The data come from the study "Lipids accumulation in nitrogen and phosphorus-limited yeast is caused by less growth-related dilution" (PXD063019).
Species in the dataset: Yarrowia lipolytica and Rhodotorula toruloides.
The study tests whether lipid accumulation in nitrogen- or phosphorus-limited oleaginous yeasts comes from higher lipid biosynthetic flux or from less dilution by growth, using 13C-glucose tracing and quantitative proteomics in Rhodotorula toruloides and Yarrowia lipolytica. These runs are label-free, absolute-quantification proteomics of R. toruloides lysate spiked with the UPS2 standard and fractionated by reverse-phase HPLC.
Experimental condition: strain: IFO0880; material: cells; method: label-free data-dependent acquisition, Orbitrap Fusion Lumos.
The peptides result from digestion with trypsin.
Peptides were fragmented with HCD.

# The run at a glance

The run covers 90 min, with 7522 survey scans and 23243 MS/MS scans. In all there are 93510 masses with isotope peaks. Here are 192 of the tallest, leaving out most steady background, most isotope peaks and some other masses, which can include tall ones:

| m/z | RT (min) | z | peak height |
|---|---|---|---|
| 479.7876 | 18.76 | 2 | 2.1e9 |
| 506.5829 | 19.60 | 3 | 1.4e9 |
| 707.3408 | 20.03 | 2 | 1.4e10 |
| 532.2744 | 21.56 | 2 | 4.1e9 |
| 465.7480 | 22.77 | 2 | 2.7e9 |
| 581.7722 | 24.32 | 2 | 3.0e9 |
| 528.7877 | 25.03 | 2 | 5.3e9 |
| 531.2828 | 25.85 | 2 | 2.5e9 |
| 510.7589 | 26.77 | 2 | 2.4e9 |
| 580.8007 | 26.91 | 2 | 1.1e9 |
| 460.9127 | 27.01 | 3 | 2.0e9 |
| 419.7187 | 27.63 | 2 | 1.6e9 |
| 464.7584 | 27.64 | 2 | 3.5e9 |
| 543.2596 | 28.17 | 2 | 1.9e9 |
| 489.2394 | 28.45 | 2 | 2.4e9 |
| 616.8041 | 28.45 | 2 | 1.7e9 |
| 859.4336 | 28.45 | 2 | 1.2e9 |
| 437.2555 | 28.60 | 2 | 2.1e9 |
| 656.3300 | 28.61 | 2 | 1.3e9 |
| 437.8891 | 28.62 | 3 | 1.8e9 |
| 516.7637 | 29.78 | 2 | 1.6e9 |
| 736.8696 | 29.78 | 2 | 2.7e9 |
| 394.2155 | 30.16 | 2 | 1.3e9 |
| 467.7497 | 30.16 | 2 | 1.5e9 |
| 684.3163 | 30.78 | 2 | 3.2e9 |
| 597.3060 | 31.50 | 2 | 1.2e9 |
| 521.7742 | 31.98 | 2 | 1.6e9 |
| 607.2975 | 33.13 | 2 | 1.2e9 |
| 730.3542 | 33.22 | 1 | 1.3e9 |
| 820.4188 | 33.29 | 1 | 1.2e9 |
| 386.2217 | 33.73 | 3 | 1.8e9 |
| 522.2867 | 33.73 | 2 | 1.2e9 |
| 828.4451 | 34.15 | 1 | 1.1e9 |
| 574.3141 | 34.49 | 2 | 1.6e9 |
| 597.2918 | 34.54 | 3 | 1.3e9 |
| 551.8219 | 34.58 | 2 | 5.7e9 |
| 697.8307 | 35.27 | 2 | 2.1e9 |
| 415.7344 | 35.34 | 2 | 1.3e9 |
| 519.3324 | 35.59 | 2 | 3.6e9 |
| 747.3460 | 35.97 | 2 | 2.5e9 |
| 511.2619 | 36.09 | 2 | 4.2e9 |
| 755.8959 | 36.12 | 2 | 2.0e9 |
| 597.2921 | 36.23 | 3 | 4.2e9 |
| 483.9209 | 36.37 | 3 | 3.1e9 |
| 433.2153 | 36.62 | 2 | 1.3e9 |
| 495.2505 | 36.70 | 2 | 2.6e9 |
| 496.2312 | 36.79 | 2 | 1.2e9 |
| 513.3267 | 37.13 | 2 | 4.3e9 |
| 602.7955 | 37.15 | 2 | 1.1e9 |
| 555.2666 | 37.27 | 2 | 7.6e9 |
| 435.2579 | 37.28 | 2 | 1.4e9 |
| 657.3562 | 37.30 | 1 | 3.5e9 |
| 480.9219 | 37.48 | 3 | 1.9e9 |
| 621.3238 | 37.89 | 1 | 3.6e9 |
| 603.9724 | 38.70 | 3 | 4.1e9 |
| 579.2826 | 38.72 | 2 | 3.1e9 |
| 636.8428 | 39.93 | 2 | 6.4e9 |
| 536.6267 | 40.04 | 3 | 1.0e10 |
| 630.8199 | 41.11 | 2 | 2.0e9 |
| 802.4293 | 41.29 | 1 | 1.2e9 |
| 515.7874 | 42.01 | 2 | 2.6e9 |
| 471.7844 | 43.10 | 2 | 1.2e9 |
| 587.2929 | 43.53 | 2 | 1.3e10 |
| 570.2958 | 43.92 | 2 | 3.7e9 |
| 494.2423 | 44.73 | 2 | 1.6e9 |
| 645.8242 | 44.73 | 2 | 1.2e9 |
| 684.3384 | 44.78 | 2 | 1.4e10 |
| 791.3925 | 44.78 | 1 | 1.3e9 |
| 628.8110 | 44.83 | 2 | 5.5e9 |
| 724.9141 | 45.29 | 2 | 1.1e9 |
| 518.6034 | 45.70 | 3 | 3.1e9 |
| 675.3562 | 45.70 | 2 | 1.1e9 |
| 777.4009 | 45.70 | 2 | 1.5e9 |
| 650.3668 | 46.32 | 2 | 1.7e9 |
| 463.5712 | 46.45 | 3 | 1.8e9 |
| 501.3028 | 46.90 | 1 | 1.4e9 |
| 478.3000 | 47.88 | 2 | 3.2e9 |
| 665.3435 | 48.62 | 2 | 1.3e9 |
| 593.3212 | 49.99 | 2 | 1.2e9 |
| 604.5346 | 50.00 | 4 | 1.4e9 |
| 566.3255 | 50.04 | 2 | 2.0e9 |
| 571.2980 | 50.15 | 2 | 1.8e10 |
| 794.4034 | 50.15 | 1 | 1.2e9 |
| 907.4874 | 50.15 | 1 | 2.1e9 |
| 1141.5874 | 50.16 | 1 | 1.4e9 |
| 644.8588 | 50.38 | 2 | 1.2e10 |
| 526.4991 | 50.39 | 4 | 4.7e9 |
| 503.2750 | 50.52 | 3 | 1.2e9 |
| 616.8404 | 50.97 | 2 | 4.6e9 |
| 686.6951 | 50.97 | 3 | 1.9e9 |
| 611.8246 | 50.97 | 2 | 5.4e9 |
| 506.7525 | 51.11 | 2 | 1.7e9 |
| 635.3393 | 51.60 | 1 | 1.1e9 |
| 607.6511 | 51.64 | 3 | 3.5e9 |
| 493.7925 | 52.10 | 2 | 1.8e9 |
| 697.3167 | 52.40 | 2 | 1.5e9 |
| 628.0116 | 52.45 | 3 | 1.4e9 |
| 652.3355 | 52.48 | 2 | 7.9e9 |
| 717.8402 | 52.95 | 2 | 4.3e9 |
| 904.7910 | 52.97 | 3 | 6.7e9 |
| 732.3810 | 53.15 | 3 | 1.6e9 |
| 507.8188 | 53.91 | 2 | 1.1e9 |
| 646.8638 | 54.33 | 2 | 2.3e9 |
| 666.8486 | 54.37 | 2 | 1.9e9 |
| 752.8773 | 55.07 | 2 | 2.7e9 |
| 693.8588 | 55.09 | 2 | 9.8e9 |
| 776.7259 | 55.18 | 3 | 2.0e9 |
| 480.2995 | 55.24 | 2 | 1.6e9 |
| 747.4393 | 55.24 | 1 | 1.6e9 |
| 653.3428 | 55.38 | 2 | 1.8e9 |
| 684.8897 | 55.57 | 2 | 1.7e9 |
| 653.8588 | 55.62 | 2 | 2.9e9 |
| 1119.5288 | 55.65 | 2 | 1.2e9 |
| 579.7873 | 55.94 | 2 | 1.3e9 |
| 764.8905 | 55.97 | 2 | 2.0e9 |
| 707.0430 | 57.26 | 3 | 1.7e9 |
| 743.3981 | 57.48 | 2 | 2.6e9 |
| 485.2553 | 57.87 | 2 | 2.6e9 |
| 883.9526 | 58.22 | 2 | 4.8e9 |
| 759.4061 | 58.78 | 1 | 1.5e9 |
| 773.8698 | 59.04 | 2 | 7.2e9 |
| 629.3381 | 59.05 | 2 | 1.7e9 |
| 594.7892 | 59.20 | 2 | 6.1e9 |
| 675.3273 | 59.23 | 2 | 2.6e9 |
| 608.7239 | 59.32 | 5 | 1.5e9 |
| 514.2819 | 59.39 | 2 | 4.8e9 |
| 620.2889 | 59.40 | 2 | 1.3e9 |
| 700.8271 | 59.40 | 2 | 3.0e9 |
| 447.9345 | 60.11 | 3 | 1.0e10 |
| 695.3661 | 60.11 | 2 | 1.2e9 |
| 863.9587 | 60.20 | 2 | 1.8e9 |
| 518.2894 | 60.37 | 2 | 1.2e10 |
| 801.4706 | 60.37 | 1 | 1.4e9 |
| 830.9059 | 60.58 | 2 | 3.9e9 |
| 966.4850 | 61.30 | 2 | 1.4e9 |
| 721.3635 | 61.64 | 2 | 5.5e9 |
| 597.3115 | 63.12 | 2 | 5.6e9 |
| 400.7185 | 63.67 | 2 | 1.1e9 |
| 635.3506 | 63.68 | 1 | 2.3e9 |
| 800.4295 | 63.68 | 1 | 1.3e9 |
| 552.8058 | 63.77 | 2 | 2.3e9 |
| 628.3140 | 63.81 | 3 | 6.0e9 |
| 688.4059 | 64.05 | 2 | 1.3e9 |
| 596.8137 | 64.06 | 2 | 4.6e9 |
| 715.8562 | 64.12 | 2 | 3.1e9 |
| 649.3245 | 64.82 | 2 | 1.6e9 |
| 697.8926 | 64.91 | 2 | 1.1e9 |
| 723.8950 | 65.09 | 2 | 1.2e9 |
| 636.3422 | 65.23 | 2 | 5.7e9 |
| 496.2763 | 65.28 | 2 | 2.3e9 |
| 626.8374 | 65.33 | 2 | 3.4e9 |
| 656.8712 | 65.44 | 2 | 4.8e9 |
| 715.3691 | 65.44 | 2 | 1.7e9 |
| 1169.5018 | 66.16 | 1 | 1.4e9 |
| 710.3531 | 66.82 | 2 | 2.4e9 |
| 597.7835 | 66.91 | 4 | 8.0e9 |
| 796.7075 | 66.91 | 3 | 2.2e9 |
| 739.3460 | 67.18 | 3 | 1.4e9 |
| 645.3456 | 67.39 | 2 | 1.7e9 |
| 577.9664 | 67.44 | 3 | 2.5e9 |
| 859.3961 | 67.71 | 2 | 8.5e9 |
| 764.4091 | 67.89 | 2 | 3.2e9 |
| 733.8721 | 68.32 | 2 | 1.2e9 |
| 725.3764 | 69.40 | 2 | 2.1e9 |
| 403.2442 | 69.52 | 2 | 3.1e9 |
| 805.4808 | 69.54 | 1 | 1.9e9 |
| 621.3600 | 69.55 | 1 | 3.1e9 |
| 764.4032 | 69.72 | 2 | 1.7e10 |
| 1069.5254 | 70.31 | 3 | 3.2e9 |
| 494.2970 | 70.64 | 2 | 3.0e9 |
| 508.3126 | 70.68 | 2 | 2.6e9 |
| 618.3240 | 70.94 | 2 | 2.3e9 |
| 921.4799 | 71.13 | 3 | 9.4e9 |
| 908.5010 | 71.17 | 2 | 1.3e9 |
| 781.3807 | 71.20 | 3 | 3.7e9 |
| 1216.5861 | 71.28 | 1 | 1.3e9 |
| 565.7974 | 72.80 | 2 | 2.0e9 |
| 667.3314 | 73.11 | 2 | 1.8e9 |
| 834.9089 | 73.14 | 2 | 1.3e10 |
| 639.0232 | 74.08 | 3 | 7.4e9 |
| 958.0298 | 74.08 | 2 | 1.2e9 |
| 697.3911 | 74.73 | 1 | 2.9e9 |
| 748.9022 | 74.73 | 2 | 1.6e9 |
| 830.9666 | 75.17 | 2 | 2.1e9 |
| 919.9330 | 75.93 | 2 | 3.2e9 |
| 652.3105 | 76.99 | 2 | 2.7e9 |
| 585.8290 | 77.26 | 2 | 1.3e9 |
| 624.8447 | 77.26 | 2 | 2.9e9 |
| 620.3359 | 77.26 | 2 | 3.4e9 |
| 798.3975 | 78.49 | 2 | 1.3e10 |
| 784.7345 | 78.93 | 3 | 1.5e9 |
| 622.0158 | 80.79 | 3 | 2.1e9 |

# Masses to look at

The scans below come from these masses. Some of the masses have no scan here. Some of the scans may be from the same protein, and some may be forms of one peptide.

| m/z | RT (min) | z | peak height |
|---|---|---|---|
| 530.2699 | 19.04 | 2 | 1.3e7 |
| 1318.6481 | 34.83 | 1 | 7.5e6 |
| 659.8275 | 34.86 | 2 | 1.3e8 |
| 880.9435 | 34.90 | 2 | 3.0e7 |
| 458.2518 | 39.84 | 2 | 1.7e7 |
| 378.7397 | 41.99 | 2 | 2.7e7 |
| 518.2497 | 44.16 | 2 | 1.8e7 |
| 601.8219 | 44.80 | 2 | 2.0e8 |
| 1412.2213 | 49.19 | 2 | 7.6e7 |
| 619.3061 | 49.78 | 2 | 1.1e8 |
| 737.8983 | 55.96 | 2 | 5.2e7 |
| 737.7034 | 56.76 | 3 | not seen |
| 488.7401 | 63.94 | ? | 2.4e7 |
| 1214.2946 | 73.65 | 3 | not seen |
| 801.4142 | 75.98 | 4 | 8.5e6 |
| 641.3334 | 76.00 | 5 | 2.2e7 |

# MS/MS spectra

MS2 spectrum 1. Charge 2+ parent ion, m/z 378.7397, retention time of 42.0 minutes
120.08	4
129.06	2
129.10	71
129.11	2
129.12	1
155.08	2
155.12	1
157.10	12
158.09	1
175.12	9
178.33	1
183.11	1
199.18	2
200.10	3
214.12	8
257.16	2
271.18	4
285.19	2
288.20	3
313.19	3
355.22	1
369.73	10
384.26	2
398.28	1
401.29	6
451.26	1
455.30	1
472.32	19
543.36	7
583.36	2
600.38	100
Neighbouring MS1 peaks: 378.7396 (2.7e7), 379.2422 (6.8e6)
Peptide call: GVGAALLR - very high, 99%
Source protein: Acyl-CoA N-acyltransferase (FGENESH: predicted gene_3.40, A0A0K3CA32)
Explained peaks: 600.38 y6, 129.10 a2, 472.32 y4, 157.10 b2, 369.73 precursor-18^2, 175.12 y1, 214.12 b3, 543.36 y5, 401.29 y3, 271.18 y2-17, 200.10 GAA internal, 313.19 GAAL internal, 288.20 y2, 583.36 y6-17, 129.11 immonium R, 129.06 GA internal, 384.26 y3-17, 158.09 y1-17, 451.26 b6-18, 455.30 y4-17

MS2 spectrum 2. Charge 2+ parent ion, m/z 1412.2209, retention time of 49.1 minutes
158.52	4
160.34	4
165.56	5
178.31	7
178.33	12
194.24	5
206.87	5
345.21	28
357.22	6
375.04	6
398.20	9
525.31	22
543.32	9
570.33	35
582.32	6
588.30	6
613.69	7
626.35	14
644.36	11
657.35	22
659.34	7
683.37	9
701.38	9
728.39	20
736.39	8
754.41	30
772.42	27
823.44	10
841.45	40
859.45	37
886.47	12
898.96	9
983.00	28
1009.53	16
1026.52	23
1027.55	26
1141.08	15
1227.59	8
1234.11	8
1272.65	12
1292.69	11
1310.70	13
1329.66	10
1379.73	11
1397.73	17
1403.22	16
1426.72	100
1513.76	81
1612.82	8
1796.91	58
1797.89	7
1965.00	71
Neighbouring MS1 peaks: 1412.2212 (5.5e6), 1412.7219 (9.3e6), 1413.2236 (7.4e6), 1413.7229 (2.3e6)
Peptide call: AIATSVTGASPAPSVSPGPTSTSAASPQPTK - very high, 99%
Source protein: FGENESH: predicted gene_8.231 protein (FGENESH: predicted gene_8.231, A0A0K3CJ44)
Explained peaks: 1426.72 y15, 1513.76 y16, 1965.00 y21, 1796.91 y19, 841.45 b10-18, 859.45 b10, 570.33 y5, 754.41 b9-18, 345.21 y3, 983.00 y21^2, 772.42 b9, 1027.55 b12, 1026.52 y22^2, 525.31 b6-18, 728.39 y7, 1397.73 b16, 1009.53 b12-18, 1403.22 precursor-18^2, 1141.08 y25^2, 626.35 b7-18, 1310.70 b15, 1272.65 y13, 886.47 y9, 1292.69 b15-18, 644.36 b7, 1379.73 b16-18, 1329.66 y14, 543.32 b6, 898.96 y19^2, 701.38 b8, 683.37 b8-18, 1612.82 y17, 357.22 b4

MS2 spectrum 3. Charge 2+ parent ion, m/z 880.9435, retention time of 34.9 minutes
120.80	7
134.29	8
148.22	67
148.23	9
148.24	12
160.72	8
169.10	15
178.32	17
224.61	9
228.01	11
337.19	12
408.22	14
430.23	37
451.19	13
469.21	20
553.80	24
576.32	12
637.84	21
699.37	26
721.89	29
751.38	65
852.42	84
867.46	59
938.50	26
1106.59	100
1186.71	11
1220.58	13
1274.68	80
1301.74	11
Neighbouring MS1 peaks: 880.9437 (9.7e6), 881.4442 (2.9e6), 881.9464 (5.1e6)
Peptide call: SSGSPAPAPAAPAPTAPGEK - high, 90%
Source protein: BY PROTMAP: gi|472582786|gb|EMS20457.1| DNA-binding protein [Rhodosporidium toruloides NP11] gi|647402043|emb|CDR48350.1| RHTO0S17e01750g1_1 [Rhodosporidium toruloides] (FGENESH: predicted gene_13.74, A0A0K3CN33)
Explained peaks: 1106.59 y12, 1274.68 y14, 867.46 y9, 430.23 y4, 721.89 y16^2, 938.50 y10, 699.37 y7, 553.80 y12^2, 637.84 y14^2, 469.21 b6-18, 169.10 PA internal, 337.19 PAPA internal

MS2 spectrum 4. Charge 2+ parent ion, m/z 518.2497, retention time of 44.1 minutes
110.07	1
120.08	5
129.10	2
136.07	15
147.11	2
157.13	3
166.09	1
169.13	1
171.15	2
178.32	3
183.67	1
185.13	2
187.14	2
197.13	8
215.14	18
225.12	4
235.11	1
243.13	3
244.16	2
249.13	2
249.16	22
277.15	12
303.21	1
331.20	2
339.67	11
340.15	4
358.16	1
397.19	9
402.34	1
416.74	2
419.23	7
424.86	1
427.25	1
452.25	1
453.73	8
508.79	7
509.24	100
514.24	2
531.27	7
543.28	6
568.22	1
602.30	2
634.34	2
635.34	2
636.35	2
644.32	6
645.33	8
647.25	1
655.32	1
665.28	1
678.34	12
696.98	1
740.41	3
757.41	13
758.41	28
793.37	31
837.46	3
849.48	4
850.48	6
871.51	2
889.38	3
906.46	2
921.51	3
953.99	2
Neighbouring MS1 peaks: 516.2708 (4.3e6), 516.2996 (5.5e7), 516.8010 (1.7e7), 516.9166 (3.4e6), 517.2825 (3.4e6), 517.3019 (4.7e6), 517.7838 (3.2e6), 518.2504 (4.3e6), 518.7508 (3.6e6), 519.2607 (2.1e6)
Peptide call: ELDFC[Nethylmaleimide]RK - very high, 99%
Source protein: Cytosolic Fe-S cluster assembly factor NBP35 (NBP35, Q6C7A6, Yarrowia lipolytica)
Explained peaks: 509.24 precursor-18^2, 793.37 y5, 215.14 a2, 678.34 y4, 339.67 y4^2, 397.19 y5^2, 453.73 y6^2, 531.27 y3, 120.08 immonium F, 225.12 b2-18, 340.15 b3-18, 243.13 b2, 889.38 b6, 129.10 y1-18, 147.11 y1, 358.16 b3, 303.21 y2

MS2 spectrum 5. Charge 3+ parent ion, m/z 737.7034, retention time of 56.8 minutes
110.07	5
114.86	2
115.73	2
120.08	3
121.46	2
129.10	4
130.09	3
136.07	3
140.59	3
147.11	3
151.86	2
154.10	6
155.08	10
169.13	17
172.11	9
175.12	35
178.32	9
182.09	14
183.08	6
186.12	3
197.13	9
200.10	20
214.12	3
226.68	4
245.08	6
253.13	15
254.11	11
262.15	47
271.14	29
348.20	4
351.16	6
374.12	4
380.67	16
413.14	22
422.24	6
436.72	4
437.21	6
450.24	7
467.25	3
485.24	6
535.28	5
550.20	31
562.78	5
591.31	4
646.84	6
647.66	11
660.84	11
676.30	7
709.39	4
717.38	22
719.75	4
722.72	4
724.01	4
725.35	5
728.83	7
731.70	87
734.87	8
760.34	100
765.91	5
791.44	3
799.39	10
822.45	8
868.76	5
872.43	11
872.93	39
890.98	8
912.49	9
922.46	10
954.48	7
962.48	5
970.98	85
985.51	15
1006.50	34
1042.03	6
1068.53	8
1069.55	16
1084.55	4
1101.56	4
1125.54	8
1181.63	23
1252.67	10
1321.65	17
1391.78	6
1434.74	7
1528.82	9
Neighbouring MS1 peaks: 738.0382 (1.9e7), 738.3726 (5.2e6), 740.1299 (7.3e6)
Peptide call: QAAPVFENREPVLPIHC[Trioxidation]SR - high, 90%
Source protein: FGENESH: predicted gene_8.231 protein (FGENESH: predicted gene_8.231, A0A0K3CJ44)
Explained peaks: 760.34 y6, 731.70 precursor-18^3, 970.98 y16^2, 262.15 y2, 872.93 y14^2, 175.12 y1, 1006.50 y17^2, 550.20 y4, 271.14 b3, 413.14 y3, 717.38 b13-18^2, 200.10 b2, 169.13 PV-28 internal, 1321.65 b12-17, 380.67 y6^2, 1069.55 y9, 253.13 b3-18, 182.09 b2-18, 254.11 b3-17, 647.66 y16^3, 660.84 b12-18^2, 922.46 y15^2, 799.39 y13^2, 172.11 a2, 197.13 PV internal, 822.45 b15-18^2, 734.87 y12^2, 1125.54 b10-17, 890.98 b16-18^2, 1434.74 b13-17, 954.48 y8-18, 450.24 b5-17, 351.16 b4-17, 183.08 b2-17, 437.21 y7^2, 562.78 b10-18^2, 535.28 y9^2, 765.91 b14-18^2, 110.07 immonium H, 120.08 immonium F

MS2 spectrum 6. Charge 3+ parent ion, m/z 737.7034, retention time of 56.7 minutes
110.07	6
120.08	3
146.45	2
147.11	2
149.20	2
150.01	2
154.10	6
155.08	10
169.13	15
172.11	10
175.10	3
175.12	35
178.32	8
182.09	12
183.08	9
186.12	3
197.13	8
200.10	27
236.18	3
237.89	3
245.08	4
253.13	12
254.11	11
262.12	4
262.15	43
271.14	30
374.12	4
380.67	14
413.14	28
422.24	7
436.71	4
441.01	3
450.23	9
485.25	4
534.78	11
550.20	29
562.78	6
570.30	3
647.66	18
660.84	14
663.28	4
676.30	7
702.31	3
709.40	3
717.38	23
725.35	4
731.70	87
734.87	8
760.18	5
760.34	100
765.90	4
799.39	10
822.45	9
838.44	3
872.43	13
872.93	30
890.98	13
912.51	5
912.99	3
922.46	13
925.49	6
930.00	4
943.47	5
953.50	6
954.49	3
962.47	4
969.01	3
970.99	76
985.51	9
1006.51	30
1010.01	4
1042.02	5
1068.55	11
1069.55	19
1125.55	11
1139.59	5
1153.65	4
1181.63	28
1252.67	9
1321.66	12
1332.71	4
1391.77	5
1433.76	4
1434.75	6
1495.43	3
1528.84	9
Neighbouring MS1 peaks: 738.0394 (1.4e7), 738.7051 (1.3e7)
The same precursor as scan 5 and at about the same time. The peaks in common include scan 5's y9, y12^2, y13^2, y14^2, y15^2, y16^2, y16^3 and y17^2.
Peptide call: QAAPVFENREPVLPIHC[Trioxidation]SR - high, 90%
Source protein: FGENESH: predicted gene_8.231 protein (FGENESH: predicted gene_8.231, A0A0K3CJ44)
Explained peaks: 760.34 y6, 731.70 precursor-18^3, 970.99 y16^2, 262.15 y2, 175.12 y1, 1006.51 y17^2, 872.93 y14^2, 271.14 b3, 550.20 y4, 413.14 y3, 200.10 b2, 717.38 b13-18^2, 1069.55 y9, 647.66 y16^3, 169.13 PV-28 internal, 660.84 b12-18^2, 380.67 y6^2, 890.98 b16-18^2, 922.46 y15^2, 182.09 b2-18, 1321.66 b12-17, 253.13 b3-18, 254.11 b3-17, 172.11 a2, 799.39 y13^2, 183.08 b2-17, 822.45 b15-18^2, 450.23 b5-17, 197.13 PV internal, 734.87 y12^2, 110.07 immonium H, 562.78 b10-18^2, 1042.02 y18^2, 765.90 b14-18^2, 725.35 b7-18, 1433.76 b13-18, 663.28 y5, 962.47 y16-17^2, 954.49 y8-18, 120.08 immonium F

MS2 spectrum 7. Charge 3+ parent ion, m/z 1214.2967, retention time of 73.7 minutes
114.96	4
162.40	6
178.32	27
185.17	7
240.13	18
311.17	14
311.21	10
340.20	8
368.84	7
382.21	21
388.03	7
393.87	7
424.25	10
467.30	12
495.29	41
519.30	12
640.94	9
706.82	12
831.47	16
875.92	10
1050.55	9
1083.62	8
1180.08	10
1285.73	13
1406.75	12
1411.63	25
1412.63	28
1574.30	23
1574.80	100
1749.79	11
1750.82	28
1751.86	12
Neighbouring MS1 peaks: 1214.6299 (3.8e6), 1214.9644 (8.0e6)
Peptide call: APAAALPPAAPAVVSPPVAATAPAAVPEEGNIEEMHAR - low, 60%
Source protein: FGENESH: predicted gene_8.231 protein (FGENESH: predicted gene_8.231, A0A0K3CJ44), if the peptide is right
Explained peaks: 495.29 b6, 1412.63 y12 isotope, 1411.63 y12, 382.21 b5, 240.13 b3, 831.47 b10, 311.17 b4, 467.30 a6, 424.25 PAAAL internal

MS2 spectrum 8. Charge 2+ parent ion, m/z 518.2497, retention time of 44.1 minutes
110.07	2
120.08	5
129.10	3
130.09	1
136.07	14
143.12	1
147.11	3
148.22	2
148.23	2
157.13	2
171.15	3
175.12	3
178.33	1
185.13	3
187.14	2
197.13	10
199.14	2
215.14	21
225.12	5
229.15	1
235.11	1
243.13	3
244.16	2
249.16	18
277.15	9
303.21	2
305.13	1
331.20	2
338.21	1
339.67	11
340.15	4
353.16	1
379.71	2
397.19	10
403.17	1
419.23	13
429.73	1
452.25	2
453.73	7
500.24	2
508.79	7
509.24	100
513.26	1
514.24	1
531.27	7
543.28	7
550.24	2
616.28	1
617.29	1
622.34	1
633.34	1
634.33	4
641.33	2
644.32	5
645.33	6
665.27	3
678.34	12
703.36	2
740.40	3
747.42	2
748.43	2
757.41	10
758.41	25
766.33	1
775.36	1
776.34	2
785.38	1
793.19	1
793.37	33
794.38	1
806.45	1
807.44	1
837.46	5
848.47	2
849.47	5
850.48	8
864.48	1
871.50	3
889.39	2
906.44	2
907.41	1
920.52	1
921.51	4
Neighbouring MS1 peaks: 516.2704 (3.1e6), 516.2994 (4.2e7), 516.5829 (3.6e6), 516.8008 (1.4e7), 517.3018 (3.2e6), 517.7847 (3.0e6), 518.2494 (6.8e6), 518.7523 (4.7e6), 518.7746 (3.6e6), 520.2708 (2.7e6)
Same precursor as scan 4 and at about the same time. Shared peaks include that scan's y1, y2, y3, y4, y4^2, y5, y5^2 and y6^2.
Peptide call: ELDFC[Nethylmaleimide]RK - very high, 99%
Source protein: Cytosolic Fe-S cluster assembly factor NBP35 (NBP35, Q6C7A6, Yarrowia lipolytica)
Explained peaks: 509.24 precursor-18^2, 793.37 y5, 215.14 a2, 678.34 y4, 339.67 y4^2, 397.19 y5^2, 453.73 y6^2, 531.27 y3, 120.08 immonium F, 225.12 b2-18, 340.15 b3-18, 243.13 b2, 147.11 y1, 129.10 y1-18, 889.39 b6, 303.21 y2, 776.34 y5-17, 130.09 y1-17, 775.36 y5-18, 514.24 y3-17, 513.26 y3-18

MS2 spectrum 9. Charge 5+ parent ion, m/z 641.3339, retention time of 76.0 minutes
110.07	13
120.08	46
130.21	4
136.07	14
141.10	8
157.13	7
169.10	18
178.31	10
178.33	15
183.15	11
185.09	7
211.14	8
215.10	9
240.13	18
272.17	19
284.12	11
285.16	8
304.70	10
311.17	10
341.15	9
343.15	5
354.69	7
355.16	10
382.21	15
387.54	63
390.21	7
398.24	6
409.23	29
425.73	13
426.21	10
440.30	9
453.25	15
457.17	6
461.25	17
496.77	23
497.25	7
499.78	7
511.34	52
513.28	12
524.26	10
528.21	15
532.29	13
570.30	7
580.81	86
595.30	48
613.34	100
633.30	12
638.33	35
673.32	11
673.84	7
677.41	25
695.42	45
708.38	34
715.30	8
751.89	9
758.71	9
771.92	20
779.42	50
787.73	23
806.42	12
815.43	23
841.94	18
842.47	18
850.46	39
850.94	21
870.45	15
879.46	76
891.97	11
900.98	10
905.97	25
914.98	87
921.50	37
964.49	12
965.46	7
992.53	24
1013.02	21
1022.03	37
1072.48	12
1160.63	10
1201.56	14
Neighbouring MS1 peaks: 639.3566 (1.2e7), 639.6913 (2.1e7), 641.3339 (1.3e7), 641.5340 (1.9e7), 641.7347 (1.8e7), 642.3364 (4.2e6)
Peptide call: LRAVAPSFSSFLHESAGAVDPAAAAAIADHPR - very high, 99%
Source protein: FGENESH: predicted gene_8.231 protein (FGENESH: predicted gene_8.231, A0A0K3CJ44)
Explained peaks: 914.98 b18^2, 580.81 y12^2, 879.46 b17^2, 387.54 y12^3, 511.34 b5, 779.42 y7, 595.30 y5, 120.08 immonium F, 695.42 b7, 850.46 y8, 1022.03 b20^2, 921.50 y9, 638.33 y13^2, 708.38 y6, 409.23 y3, 905.97 b18-18^2, 677.41 b7-18, 992.53 y10, 496.77 y10^2, 815.43 b15^2, 787.73 y24^3, 850.94 b16^2, 1013.02 b20-18^2, 771.92 b14^2, 272.17 y2, 240.13 PAA internal, 841.94 b16-18^2, 169.10 AP internal, 461.25 y9^2, 870.45 b17-18^2, 453.25 PAAAAA internal, 382.21 PAAAA internal, 110.07 immonium H, 425.73 y8^2, 532.29 y11^2, 806.42 b15-18^2, 284.12 DPA internal, 311.17 PAAA internal, 524.26 y4, 1160.63 y12, 304.70 b6^2, 355.16 DPAA internal, 751.89 y16^2, 440.30 b4, 758.71 y23^3, 215.10 VD internal, 141.10 AP-28 internal, 285.16 AAAA internal, 390.21 y7^2, 354.69 y6^2, 185.09 PS internal, 499.78 b10-18^2

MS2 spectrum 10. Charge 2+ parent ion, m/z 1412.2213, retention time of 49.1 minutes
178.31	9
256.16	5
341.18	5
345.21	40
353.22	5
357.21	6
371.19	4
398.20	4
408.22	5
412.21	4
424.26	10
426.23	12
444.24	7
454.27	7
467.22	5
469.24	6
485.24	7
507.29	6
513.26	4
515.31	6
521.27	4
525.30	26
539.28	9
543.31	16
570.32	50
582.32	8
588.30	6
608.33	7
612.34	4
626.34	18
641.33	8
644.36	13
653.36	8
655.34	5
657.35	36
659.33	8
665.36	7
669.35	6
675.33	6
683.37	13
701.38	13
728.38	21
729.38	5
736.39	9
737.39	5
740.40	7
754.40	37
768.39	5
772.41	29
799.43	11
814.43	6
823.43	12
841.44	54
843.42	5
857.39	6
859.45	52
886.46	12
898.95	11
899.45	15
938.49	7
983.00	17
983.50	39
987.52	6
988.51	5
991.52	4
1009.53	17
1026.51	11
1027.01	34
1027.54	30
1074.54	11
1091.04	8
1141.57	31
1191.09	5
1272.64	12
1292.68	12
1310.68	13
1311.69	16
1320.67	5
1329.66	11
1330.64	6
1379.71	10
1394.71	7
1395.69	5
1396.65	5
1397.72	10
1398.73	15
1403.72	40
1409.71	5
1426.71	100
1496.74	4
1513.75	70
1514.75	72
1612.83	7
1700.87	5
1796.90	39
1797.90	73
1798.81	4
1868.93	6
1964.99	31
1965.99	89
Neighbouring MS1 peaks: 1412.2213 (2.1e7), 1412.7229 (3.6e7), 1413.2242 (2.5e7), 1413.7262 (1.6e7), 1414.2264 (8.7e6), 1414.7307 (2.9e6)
The same precursor as scan 2 and at about the same time. The peaks in common include scan 2's y15, y16, y17, y19, y19^2, y21, y21^2 and y22^2.
Peptide call: AIATSVTGASPAPSVSPGPTSTSAASPQPTK - very high, 99%
Source protein: FGENESH: predicted gene_8.231 protein (FGENESH: predicted gene_8.231, A0A0K3CJ44)
Explained peaks: 1426.71 y15, 1797.90 y19 isotope, 1514.75 y16 isotope, 1513.75 y16, 841.44 b10-18, 859.45 b10, 570.32 y5, 345.21 y3, 1403.72 precursor-17^2, 1796.90 y19, 754.40 b9-18, 657.35 y6, 1964.99 y21, 1027.54 b12, 772.41 b9, 525.30 b6-18, 728.38 y7, 626.34 b7-18, 1009.53 b12-18, 983.00 y21^2, 1311.69 b15 isotope, 543.31 b6, 899.45 y19^2 isotope, 1398.73 b16 isotope, 701.38 b8, 644.36 b7, 683.37 b8-18, 1310.68 b15, 1292.68 b15-18, 886.46 y9, 426.23 b5-18, 1272.64 y13, 1074.54 y11, 1026.51 y22^2, 898.95 y19^2, 1329.66 y14, 799.43 y8, 1379.71 b16-18, 1397.72 b16, 539.28 PAPSVS internal, 938.49 b11-18, 444.24 b5, 1612.83 y17, 987.52 y10, 357.21 b4, 515.31 a6, 256.16 b3, 341.18 VSPG internal, 371.19 PSVS internal

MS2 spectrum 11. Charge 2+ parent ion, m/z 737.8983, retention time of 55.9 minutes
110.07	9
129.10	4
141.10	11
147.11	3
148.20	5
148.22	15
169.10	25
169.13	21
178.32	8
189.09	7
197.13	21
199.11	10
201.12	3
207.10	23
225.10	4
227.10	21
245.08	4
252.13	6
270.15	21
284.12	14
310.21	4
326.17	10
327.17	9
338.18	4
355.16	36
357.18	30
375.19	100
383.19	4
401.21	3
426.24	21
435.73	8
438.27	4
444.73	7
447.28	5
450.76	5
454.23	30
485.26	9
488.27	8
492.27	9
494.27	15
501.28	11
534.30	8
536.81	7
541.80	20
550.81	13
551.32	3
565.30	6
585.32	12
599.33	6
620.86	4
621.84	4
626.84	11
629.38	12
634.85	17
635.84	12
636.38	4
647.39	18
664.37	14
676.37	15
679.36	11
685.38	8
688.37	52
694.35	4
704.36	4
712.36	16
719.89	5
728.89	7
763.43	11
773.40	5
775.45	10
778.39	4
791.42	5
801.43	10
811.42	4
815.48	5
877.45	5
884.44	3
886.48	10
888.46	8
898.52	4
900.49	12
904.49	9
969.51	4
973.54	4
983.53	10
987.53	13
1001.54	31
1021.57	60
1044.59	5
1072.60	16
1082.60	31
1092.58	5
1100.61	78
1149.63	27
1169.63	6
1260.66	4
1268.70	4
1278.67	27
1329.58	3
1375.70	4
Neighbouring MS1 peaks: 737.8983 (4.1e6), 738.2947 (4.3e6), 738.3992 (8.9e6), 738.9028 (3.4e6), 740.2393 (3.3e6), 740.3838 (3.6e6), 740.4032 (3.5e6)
Peptide call: VPEGAPLVHSLPATS - very high, 99%
Source protein: BY PROTMAP: gi|472582786|gb|EMS20457.1| DNA-binding protein [Rhodosporidium toruloides NP11] gi|647402043|emb|CDR48350.1| RHTO0S17e01750g1_1 [Rhodosporidium toruloides] (FGENESH: predicted gene_13.74, A0A0K3CN33)
Explained peaks: 375.19 y4, 1100.61 b11, 1021.57 y10, 688.37 y14^2, 355.16 PEGA internal, 1082.60 b11-18, 357.18 y4-18, 454.23 b5, 1278.67 y13, 1149.63 y12, 169.10 AP internal, 207.10 y2, 270.15 PAT internal, 227.10 PE internal, 426.24 a5, 169.13 a2, 197.13 b2, 541.80 b11-18^2, 647.39 PLVHSL internal, 634.85 b13^2, 712.36 y7, 676.37 b14-18^2, 494.27 b10^2, 284.12 PEG internal, 664.37 b7, 550.81 b11^2, 987.53 b10, 900.49 b9, 763.43 b8, 679.36 y14-18^2, 141.10 AP-28 internal, 326.17 b3, 199.11 PE-28 internal, 110.07 immonium H, 485.26 b10-18^2, 534.30 PLVHS internal, 685.38 b14^2, 488.27 y5, 189.09 y2-18, 728.89 precursor-18^2, 565.30 PEGAPL internal, 599.33 b12^2, 252.13 PAT-18 internal, 450.76 b9^2, 338.18 HSL internal, 1260.66 y13-18, 1268.70 b13, 969.51 b10-18, 225.10 HS internal, 383.19 b4, 694.35 y7-18, 310.21 PLV internal, 201.12 SL internal

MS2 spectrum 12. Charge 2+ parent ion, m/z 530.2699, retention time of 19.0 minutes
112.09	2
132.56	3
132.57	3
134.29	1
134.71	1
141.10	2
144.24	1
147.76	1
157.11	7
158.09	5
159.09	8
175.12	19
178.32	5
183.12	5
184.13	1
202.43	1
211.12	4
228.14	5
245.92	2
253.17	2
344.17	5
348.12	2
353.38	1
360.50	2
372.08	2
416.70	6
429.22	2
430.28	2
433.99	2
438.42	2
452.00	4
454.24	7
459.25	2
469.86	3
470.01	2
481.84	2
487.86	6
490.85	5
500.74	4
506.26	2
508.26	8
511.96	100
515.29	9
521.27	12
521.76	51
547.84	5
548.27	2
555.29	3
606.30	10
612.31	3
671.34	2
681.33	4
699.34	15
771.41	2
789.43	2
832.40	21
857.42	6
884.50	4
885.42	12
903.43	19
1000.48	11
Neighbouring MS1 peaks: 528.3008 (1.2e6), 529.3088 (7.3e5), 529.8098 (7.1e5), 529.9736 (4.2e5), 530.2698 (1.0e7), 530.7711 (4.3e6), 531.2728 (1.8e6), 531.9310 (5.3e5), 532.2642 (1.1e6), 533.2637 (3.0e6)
Peptide call: RAPETGSWR - very high, 99%
Source protein: FGENESH: predicted gene_8.231 protein (FGENESH: predicted gene_8.231, A0A0K3CJ44)
Explained peaks: 521.76 precursor-17^2, 832.40 y7, 175.12 y1, 903.43 y8, 699.34 b7, 521.27 precursor-18^2, 885.42 b8, 606.30 y5, 159.09 immonium W, 454.24 b4, 157.11 y1-18, 416.70 y7^2, 857.42 a8, 344.17 y2-17, 228.14 b2, 158.09 y1-17, 211.12 b2-17, 681.33 b7-18, 555.29 b5, 612.31 b6, 112.09 immonium R-17

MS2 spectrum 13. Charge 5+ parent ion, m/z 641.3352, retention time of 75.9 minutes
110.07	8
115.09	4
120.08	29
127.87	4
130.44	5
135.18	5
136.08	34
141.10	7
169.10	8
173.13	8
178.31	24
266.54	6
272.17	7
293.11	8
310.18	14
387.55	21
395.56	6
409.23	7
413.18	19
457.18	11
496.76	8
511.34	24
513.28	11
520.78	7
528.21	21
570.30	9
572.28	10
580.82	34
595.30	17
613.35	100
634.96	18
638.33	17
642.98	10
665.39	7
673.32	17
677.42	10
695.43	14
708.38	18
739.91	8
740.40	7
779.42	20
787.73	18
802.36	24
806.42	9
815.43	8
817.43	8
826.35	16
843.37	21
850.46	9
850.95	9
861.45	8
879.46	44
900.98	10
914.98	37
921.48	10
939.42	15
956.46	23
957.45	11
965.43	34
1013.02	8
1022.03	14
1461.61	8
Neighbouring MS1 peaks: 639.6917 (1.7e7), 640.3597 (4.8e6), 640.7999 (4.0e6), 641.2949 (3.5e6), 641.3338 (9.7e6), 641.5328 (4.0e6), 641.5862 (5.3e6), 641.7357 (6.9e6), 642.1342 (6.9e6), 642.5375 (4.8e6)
Same precursor as scan 9 and at about the same time. The peaks in common include that scan's y7, y8, y9, y10^2, y12^2, y12^3, y13^2 and y24^3.
Peptide call: LRAVAPSFSSFLHESAGAVDPAAAAAIADHPR - very high, 99%
Source protein: FGENESH: predicted gene_8.231 protein (FGENESH: predicted gene_8.231, A0A0K3CJ44)
Explained peaks: 879.46 b17^2, 914.98 b18^2, 580.82 y12^2, 120.08 immonium F, 511.34 b5, 387.55 y12^3, 779.42 y7, 787.73 y24^3, 708.38 y6, 638.33 y13^2, 595.30 y5, 1022.03 b20^2, 695.43 b7, 677.42 b7-18, 642.98 y20^3, 921.48 y9, 806.42 b15-18^2, 850.46 y8, 850.95 b16^2, 1013.02 b20-18^2, 815.43 b15^2, 496.76 y10^2, 169.10 AP internal, 110.07 immonium H, 141.10 AP-28 internal, 409.23 y3, 272.17 y2

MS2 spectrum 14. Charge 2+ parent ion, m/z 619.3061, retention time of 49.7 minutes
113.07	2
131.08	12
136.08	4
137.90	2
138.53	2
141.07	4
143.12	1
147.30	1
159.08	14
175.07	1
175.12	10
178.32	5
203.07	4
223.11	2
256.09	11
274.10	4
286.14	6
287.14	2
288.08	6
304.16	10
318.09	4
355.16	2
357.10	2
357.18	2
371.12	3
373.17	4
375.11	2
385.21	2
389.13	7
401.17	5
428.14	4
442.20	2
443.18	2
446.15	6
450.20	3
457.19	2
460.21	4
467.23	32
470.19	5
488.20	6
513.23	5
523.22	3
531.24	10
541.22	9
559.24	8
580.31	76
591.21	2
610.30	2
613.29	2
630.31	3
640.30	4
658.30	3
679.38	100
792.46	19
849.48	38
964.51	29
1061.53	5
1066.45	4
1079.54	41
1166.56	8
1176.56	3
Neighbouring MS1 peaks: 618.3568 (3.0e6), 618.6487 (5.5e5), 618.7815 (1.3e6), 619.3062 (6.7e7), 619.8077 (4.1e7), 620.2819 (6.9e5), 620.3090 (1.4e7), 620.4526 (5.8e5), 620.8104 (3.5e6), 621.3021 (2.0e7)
Peptide call: ASDDGLVLYER - very high, 99%
Source protein: Acyl-CoA N-acyltransferase (FGENESH: predicted gene_3.40, A0A0K3CA32)
Explained peaks: 679.38 y5, 580.31 y4, 1079.54 y9, 849.48 y7, 467.23 y3, 964.51 y8, 792.46 y6, 159.08 b2, 131.08 a2, 256.09 b3-18, 304.16 y2, 175.12 y1, 531.24 a6, 541.22 b6-18, 1166.56 y10, 559.24 b6, 389.13 b4, 288.08 DDG internal, 446.15 b5, 286.14 DGL internal, 401.17 DDGL internal, 1061.53 y9-18, 318.09 SDD internal, 203.07 SD internal, 274.10 b3, 428.14 b5-18, 640.30 b7-18, 136.08 immonium Y, 141.07 b2-18, 658.30 b7, 371.12 b4-18, 630.31 a7, 450.20 y3-17, 375.11 SDDG internal, 610.30 precursor-18^2, 385.21 DGLV internal, 287.14 y2-17, 175.07 SD-28 internal

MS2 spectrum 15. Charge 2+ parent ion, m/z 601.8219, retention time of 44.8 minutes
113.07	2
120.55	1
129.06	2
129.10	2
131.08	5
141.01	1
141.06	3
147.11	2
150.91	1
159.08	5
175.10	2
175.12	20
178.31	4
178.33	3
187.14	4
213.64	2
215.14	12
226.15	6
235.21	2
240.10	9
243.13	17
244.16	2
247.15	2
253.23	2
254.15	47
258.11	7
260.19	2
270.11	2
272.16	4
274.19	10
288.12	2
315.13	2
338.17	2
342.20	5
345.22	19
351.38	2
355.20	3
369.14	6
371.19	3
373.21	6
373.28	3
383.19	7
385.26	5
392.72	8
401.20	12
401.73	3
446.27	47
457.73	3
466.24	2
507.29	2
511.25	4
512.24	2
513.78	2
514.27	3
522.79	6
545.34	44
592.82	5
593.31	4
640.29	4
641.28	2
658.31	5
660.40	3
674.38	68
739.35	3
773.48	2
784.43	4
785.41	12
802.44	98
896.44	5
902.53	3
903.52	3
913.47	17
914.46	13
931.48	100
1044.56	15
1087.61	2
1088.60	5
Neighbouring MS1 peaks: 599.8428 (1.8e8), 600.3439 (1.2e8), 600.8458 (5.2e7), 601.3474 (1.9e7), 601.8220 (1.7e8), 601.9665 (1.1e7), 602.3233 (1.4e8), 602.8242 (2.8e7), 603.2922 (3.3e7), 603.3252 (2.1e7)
Peptide call: GTIEQEVTAVR - very high, 99%
Source protein: FGENESH: predicted gene_8.231 protein (FGENESH: predicted gene_8.231, A0A0K3CJ44)
Explained peaks: 931.48 y8, 802.44 y7, 674.38 y6, 254.15 b3-18, 446.27 y4, 545.34 y5, 175.12 y1, 345.22 y3, 913.47 y8-18, 243.13 IE internal, 1044.56 y9, 914.46 y8-17, 401.20 b4, 785.41 y7-17, 215.14 TI internal, 274.19 y2, 240.10 EQ-18 internal, 392.72 y7-18^2, 258.11 EQ internal, 383.19 b4-18, 522.79 y9^2, 373.21 a4, 592.82 precursor-18^2, 159.08 b2, 658.31 b6, 131.08 a2, 511.25 b5-18, 593.31 precursor-17^2, 784.43 y7-18, 187.14 TI-28 internal, 272.16 b3, 640.29 b6-18, 457.73 y8-17^2, 739.35 b7-18, 514.27 y9-17^2, 141.06 b2-18, 371.19 IEQ internal, 401.73 y7^2, 244.16 a3, 513.78 y9-18^2, 466.24 y8^2, 641.28 b6-17, 512.24 b5-17

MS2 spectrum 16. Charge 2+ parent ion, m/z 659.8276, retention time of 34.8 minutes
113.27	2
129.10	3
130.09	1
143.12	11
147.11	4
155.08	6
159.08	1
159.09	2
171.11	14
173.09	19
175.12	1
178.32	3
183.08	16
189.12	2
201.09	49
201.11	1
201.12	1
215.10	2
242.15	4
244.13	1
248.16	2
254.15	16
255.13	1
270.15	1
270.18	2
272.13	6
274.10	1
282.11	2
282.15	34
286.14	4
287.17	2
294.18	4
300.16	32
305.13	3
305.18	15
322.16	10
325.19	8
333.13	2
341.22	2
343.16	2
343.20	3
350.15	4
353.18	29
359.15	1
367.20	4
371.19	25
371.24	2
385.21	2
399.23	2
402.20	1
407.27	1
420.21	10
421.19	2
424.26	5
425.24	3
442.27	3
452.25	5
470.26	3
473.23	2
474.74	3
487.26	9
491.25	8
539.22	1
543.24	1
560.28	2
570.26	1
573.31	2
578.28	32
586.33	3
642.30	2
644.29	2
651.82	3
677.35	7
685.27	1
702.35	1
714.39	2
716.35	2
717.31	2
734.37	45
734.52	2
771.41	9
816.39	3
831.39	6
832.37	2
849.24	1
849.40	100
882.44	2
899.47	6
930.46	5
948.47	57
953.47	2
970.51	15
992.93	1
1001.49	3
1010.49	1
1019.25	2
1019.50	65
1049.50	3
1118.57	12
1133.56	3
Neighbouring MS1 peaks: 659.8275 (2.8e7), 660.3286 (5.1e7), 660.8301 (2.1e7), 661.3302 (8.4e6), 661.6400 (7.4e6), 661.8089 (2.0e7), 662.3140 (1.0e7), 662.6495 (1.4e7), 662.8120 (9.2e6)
Peptide call: EAVAVDGVSADGTK - very high, 99%
Source protein: FGENESH: predicted gene_8.231 protein (FGENESH: predicted gene_8.231, A0A0K3CJ44)
Explained peaks: 849.40 y9, 1019.50 y11, 948.47 y10, 201.09 b2, 734.37 y8, 282.15 b3-18, 578.28 y6, 300.16 b3, 353.18 b4-18, 371.19 b4, 173.09 a2, 183.08 b2-18, 305.18 y3, 171.11 AV internal, 1118.57 y12, 143.12 AV-28 internal, 420.21 y4, 491.25 y5, 677.35 y7, 831.39 y9-18, 272.13 VDG internal, 452.25 b5-18, 930.46 y10-18, 147.11 y1, 286.14 AVD internal, 242.15 AVA internal, 343.20 a4, 474.74 y10^2, 1001.49 y11-18, 470.26 b5, 129.10 y1-18, 270.18 VAV internal, 832.37 y9-17, 716.35 y8-18, 341.22 AVAV internal, 343.16 AVDG internal, 385.21 VAVD internal, 215.10 VD internal, 473.23 y5-18, 287.17 y3-18, 248.16 y2, 402.20 y4-18, 359.15 DGVS internal, 159.08 SA internal, 244.13 GVS internal, 274.10 SAD internal, 130.09 y1-17
Likely interfering peptide: WYAQGQVPAGSR (2+), giving 175.12 y1, 350.15 b2, 421.19 b3, 487.26 y5, 586.33 y6, 714.39 y7, 771.41 y8, 899.47 y9, 970.51 y10

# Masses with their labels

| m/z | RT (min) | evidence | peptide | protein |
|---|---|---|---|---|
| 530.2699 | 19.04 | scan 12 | RAPETGSWR | FGENESH: predicted gene_8.231 protein (A0A0K3CJ44) |
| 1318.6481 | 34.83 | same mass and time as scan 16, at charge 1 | EAVAVDGVSADGTK | FGENESH: predicted gene_8.231 protein (A0A0K3CJ44) |
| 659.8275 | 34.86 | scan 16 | EAVAVDGVSADGTK | FGENESH: predicted gene_8.231 protein (A0A0K3CJ44) |
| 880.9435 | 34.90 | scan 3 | SSGSPAPAPAAPAPTAPGEK | BY PROTMAP: gi|472582786|gb|EMS20457.1| DNA-binding protein [Rhodosporidium toruloides NP11] gi|647402043|emb|CDR48350.1| RHTO0S17e01750g1_1 [Rhodosporidium toruloides] (A0A0K3CN33) |
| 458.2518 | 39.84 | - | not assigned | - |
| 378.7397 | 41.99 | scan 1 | GVGAALLR | Acyl-CoA N-acyltransferase (A0A0K3CA32) |
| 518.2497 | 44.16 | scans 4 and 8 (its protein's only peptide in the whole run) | ELDFC[Nethylmaleimide]RK | NBP35 (rests on one peptide) |
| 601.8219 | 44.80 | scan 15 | GTIEQEVTAVR | FGENESH: predicted gene_8.231 protein (A0A0K3CJ44) |
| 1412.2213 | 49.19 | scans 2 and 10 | AIATSVTGASPAPSVSPGPTSTSAASPQPTK | FGENESH: predicted gene_8.231 protein (A0A0K3CJ44) |
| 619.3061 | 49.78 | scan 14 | ASDDGLVLYER | Acyl-CoA N-acyltransferase (A0A0K3CA32) |
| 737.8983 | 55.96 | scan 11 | VPEGAPLVHSLPATS | BY PROTMAP: gi|472582786|gb|EMS20457.1| DNA-binding protein [Rhodosporidium toruloides NP11] gi|647402043|emb|CDR48350.1| RHTO0S17e01750g1_1 [Rhodosporidium toruloides] (A0A0K3CN33) |
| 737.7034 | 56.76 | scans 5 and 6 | QAAPVFENREPVLPIHC[Trioxidation]SR | FGENESH: predicted gene_8.231 protein (A0A0K3CJ44) |
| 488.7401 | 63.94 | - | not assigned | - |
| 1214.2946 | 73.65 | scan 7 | APAAALPPAAPAVVSPPVAATAPAAVPEEGNIEEMHAR (uncertain) | FGENESH: predicted gene_8.231 protein (A0A0K3CJ44), if the peptide is right |
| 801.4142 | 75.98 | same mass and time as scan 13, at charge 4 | LRAVAPSFSSFLHESAGAVDPAAAAAIADHPR | FGENESH: predicted gene_8.231 protein (A0A0K3CJ44) |
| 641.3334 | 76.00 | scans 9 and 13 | LRAVAPSFSSFLHESAGAVDPAAAAAIADHPR | FGENESH: predicted gene_8.231 protein (A0A0K3CJ44) |

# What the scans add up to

- Scans 1 and 14: 2 peptides of Acyl-CoA N-acyltransferase (FGENESH: predicted gene_3.40, A0A0K3CA32). These scans cover residues 132-139 and 156-166 of its 396 residues.
- Scans 2, 5, 6, 9, 10, 12, 13, 15 and 16: 6 peptides of FGENESH: predicted gene_8.231 protein (FGENESH: predicted gene_8.231, A0A0K3CJ44). These scans cover residues 79-92, 151-181, 992-1010, 1170-1178, 1355-1386 and 1805-1815 of its 1976 residues. Scan 7 may belong here too.
- Scans 3 and 11: 2 peptides of BY PROTMAP: gi|472582786|gb|EMS20457.1| DNA-binding protein [Rhodosporidium toruloides NP11] gi|647402043|emb|CDR48350.1| RHTO0S17e01750g1_1 [Rhodosporidium toruloides] (FGENESH: predicted gene_13.74, A0A0K3CN33). These scans cover residues 216-235 and 247-261 of its 313 residues.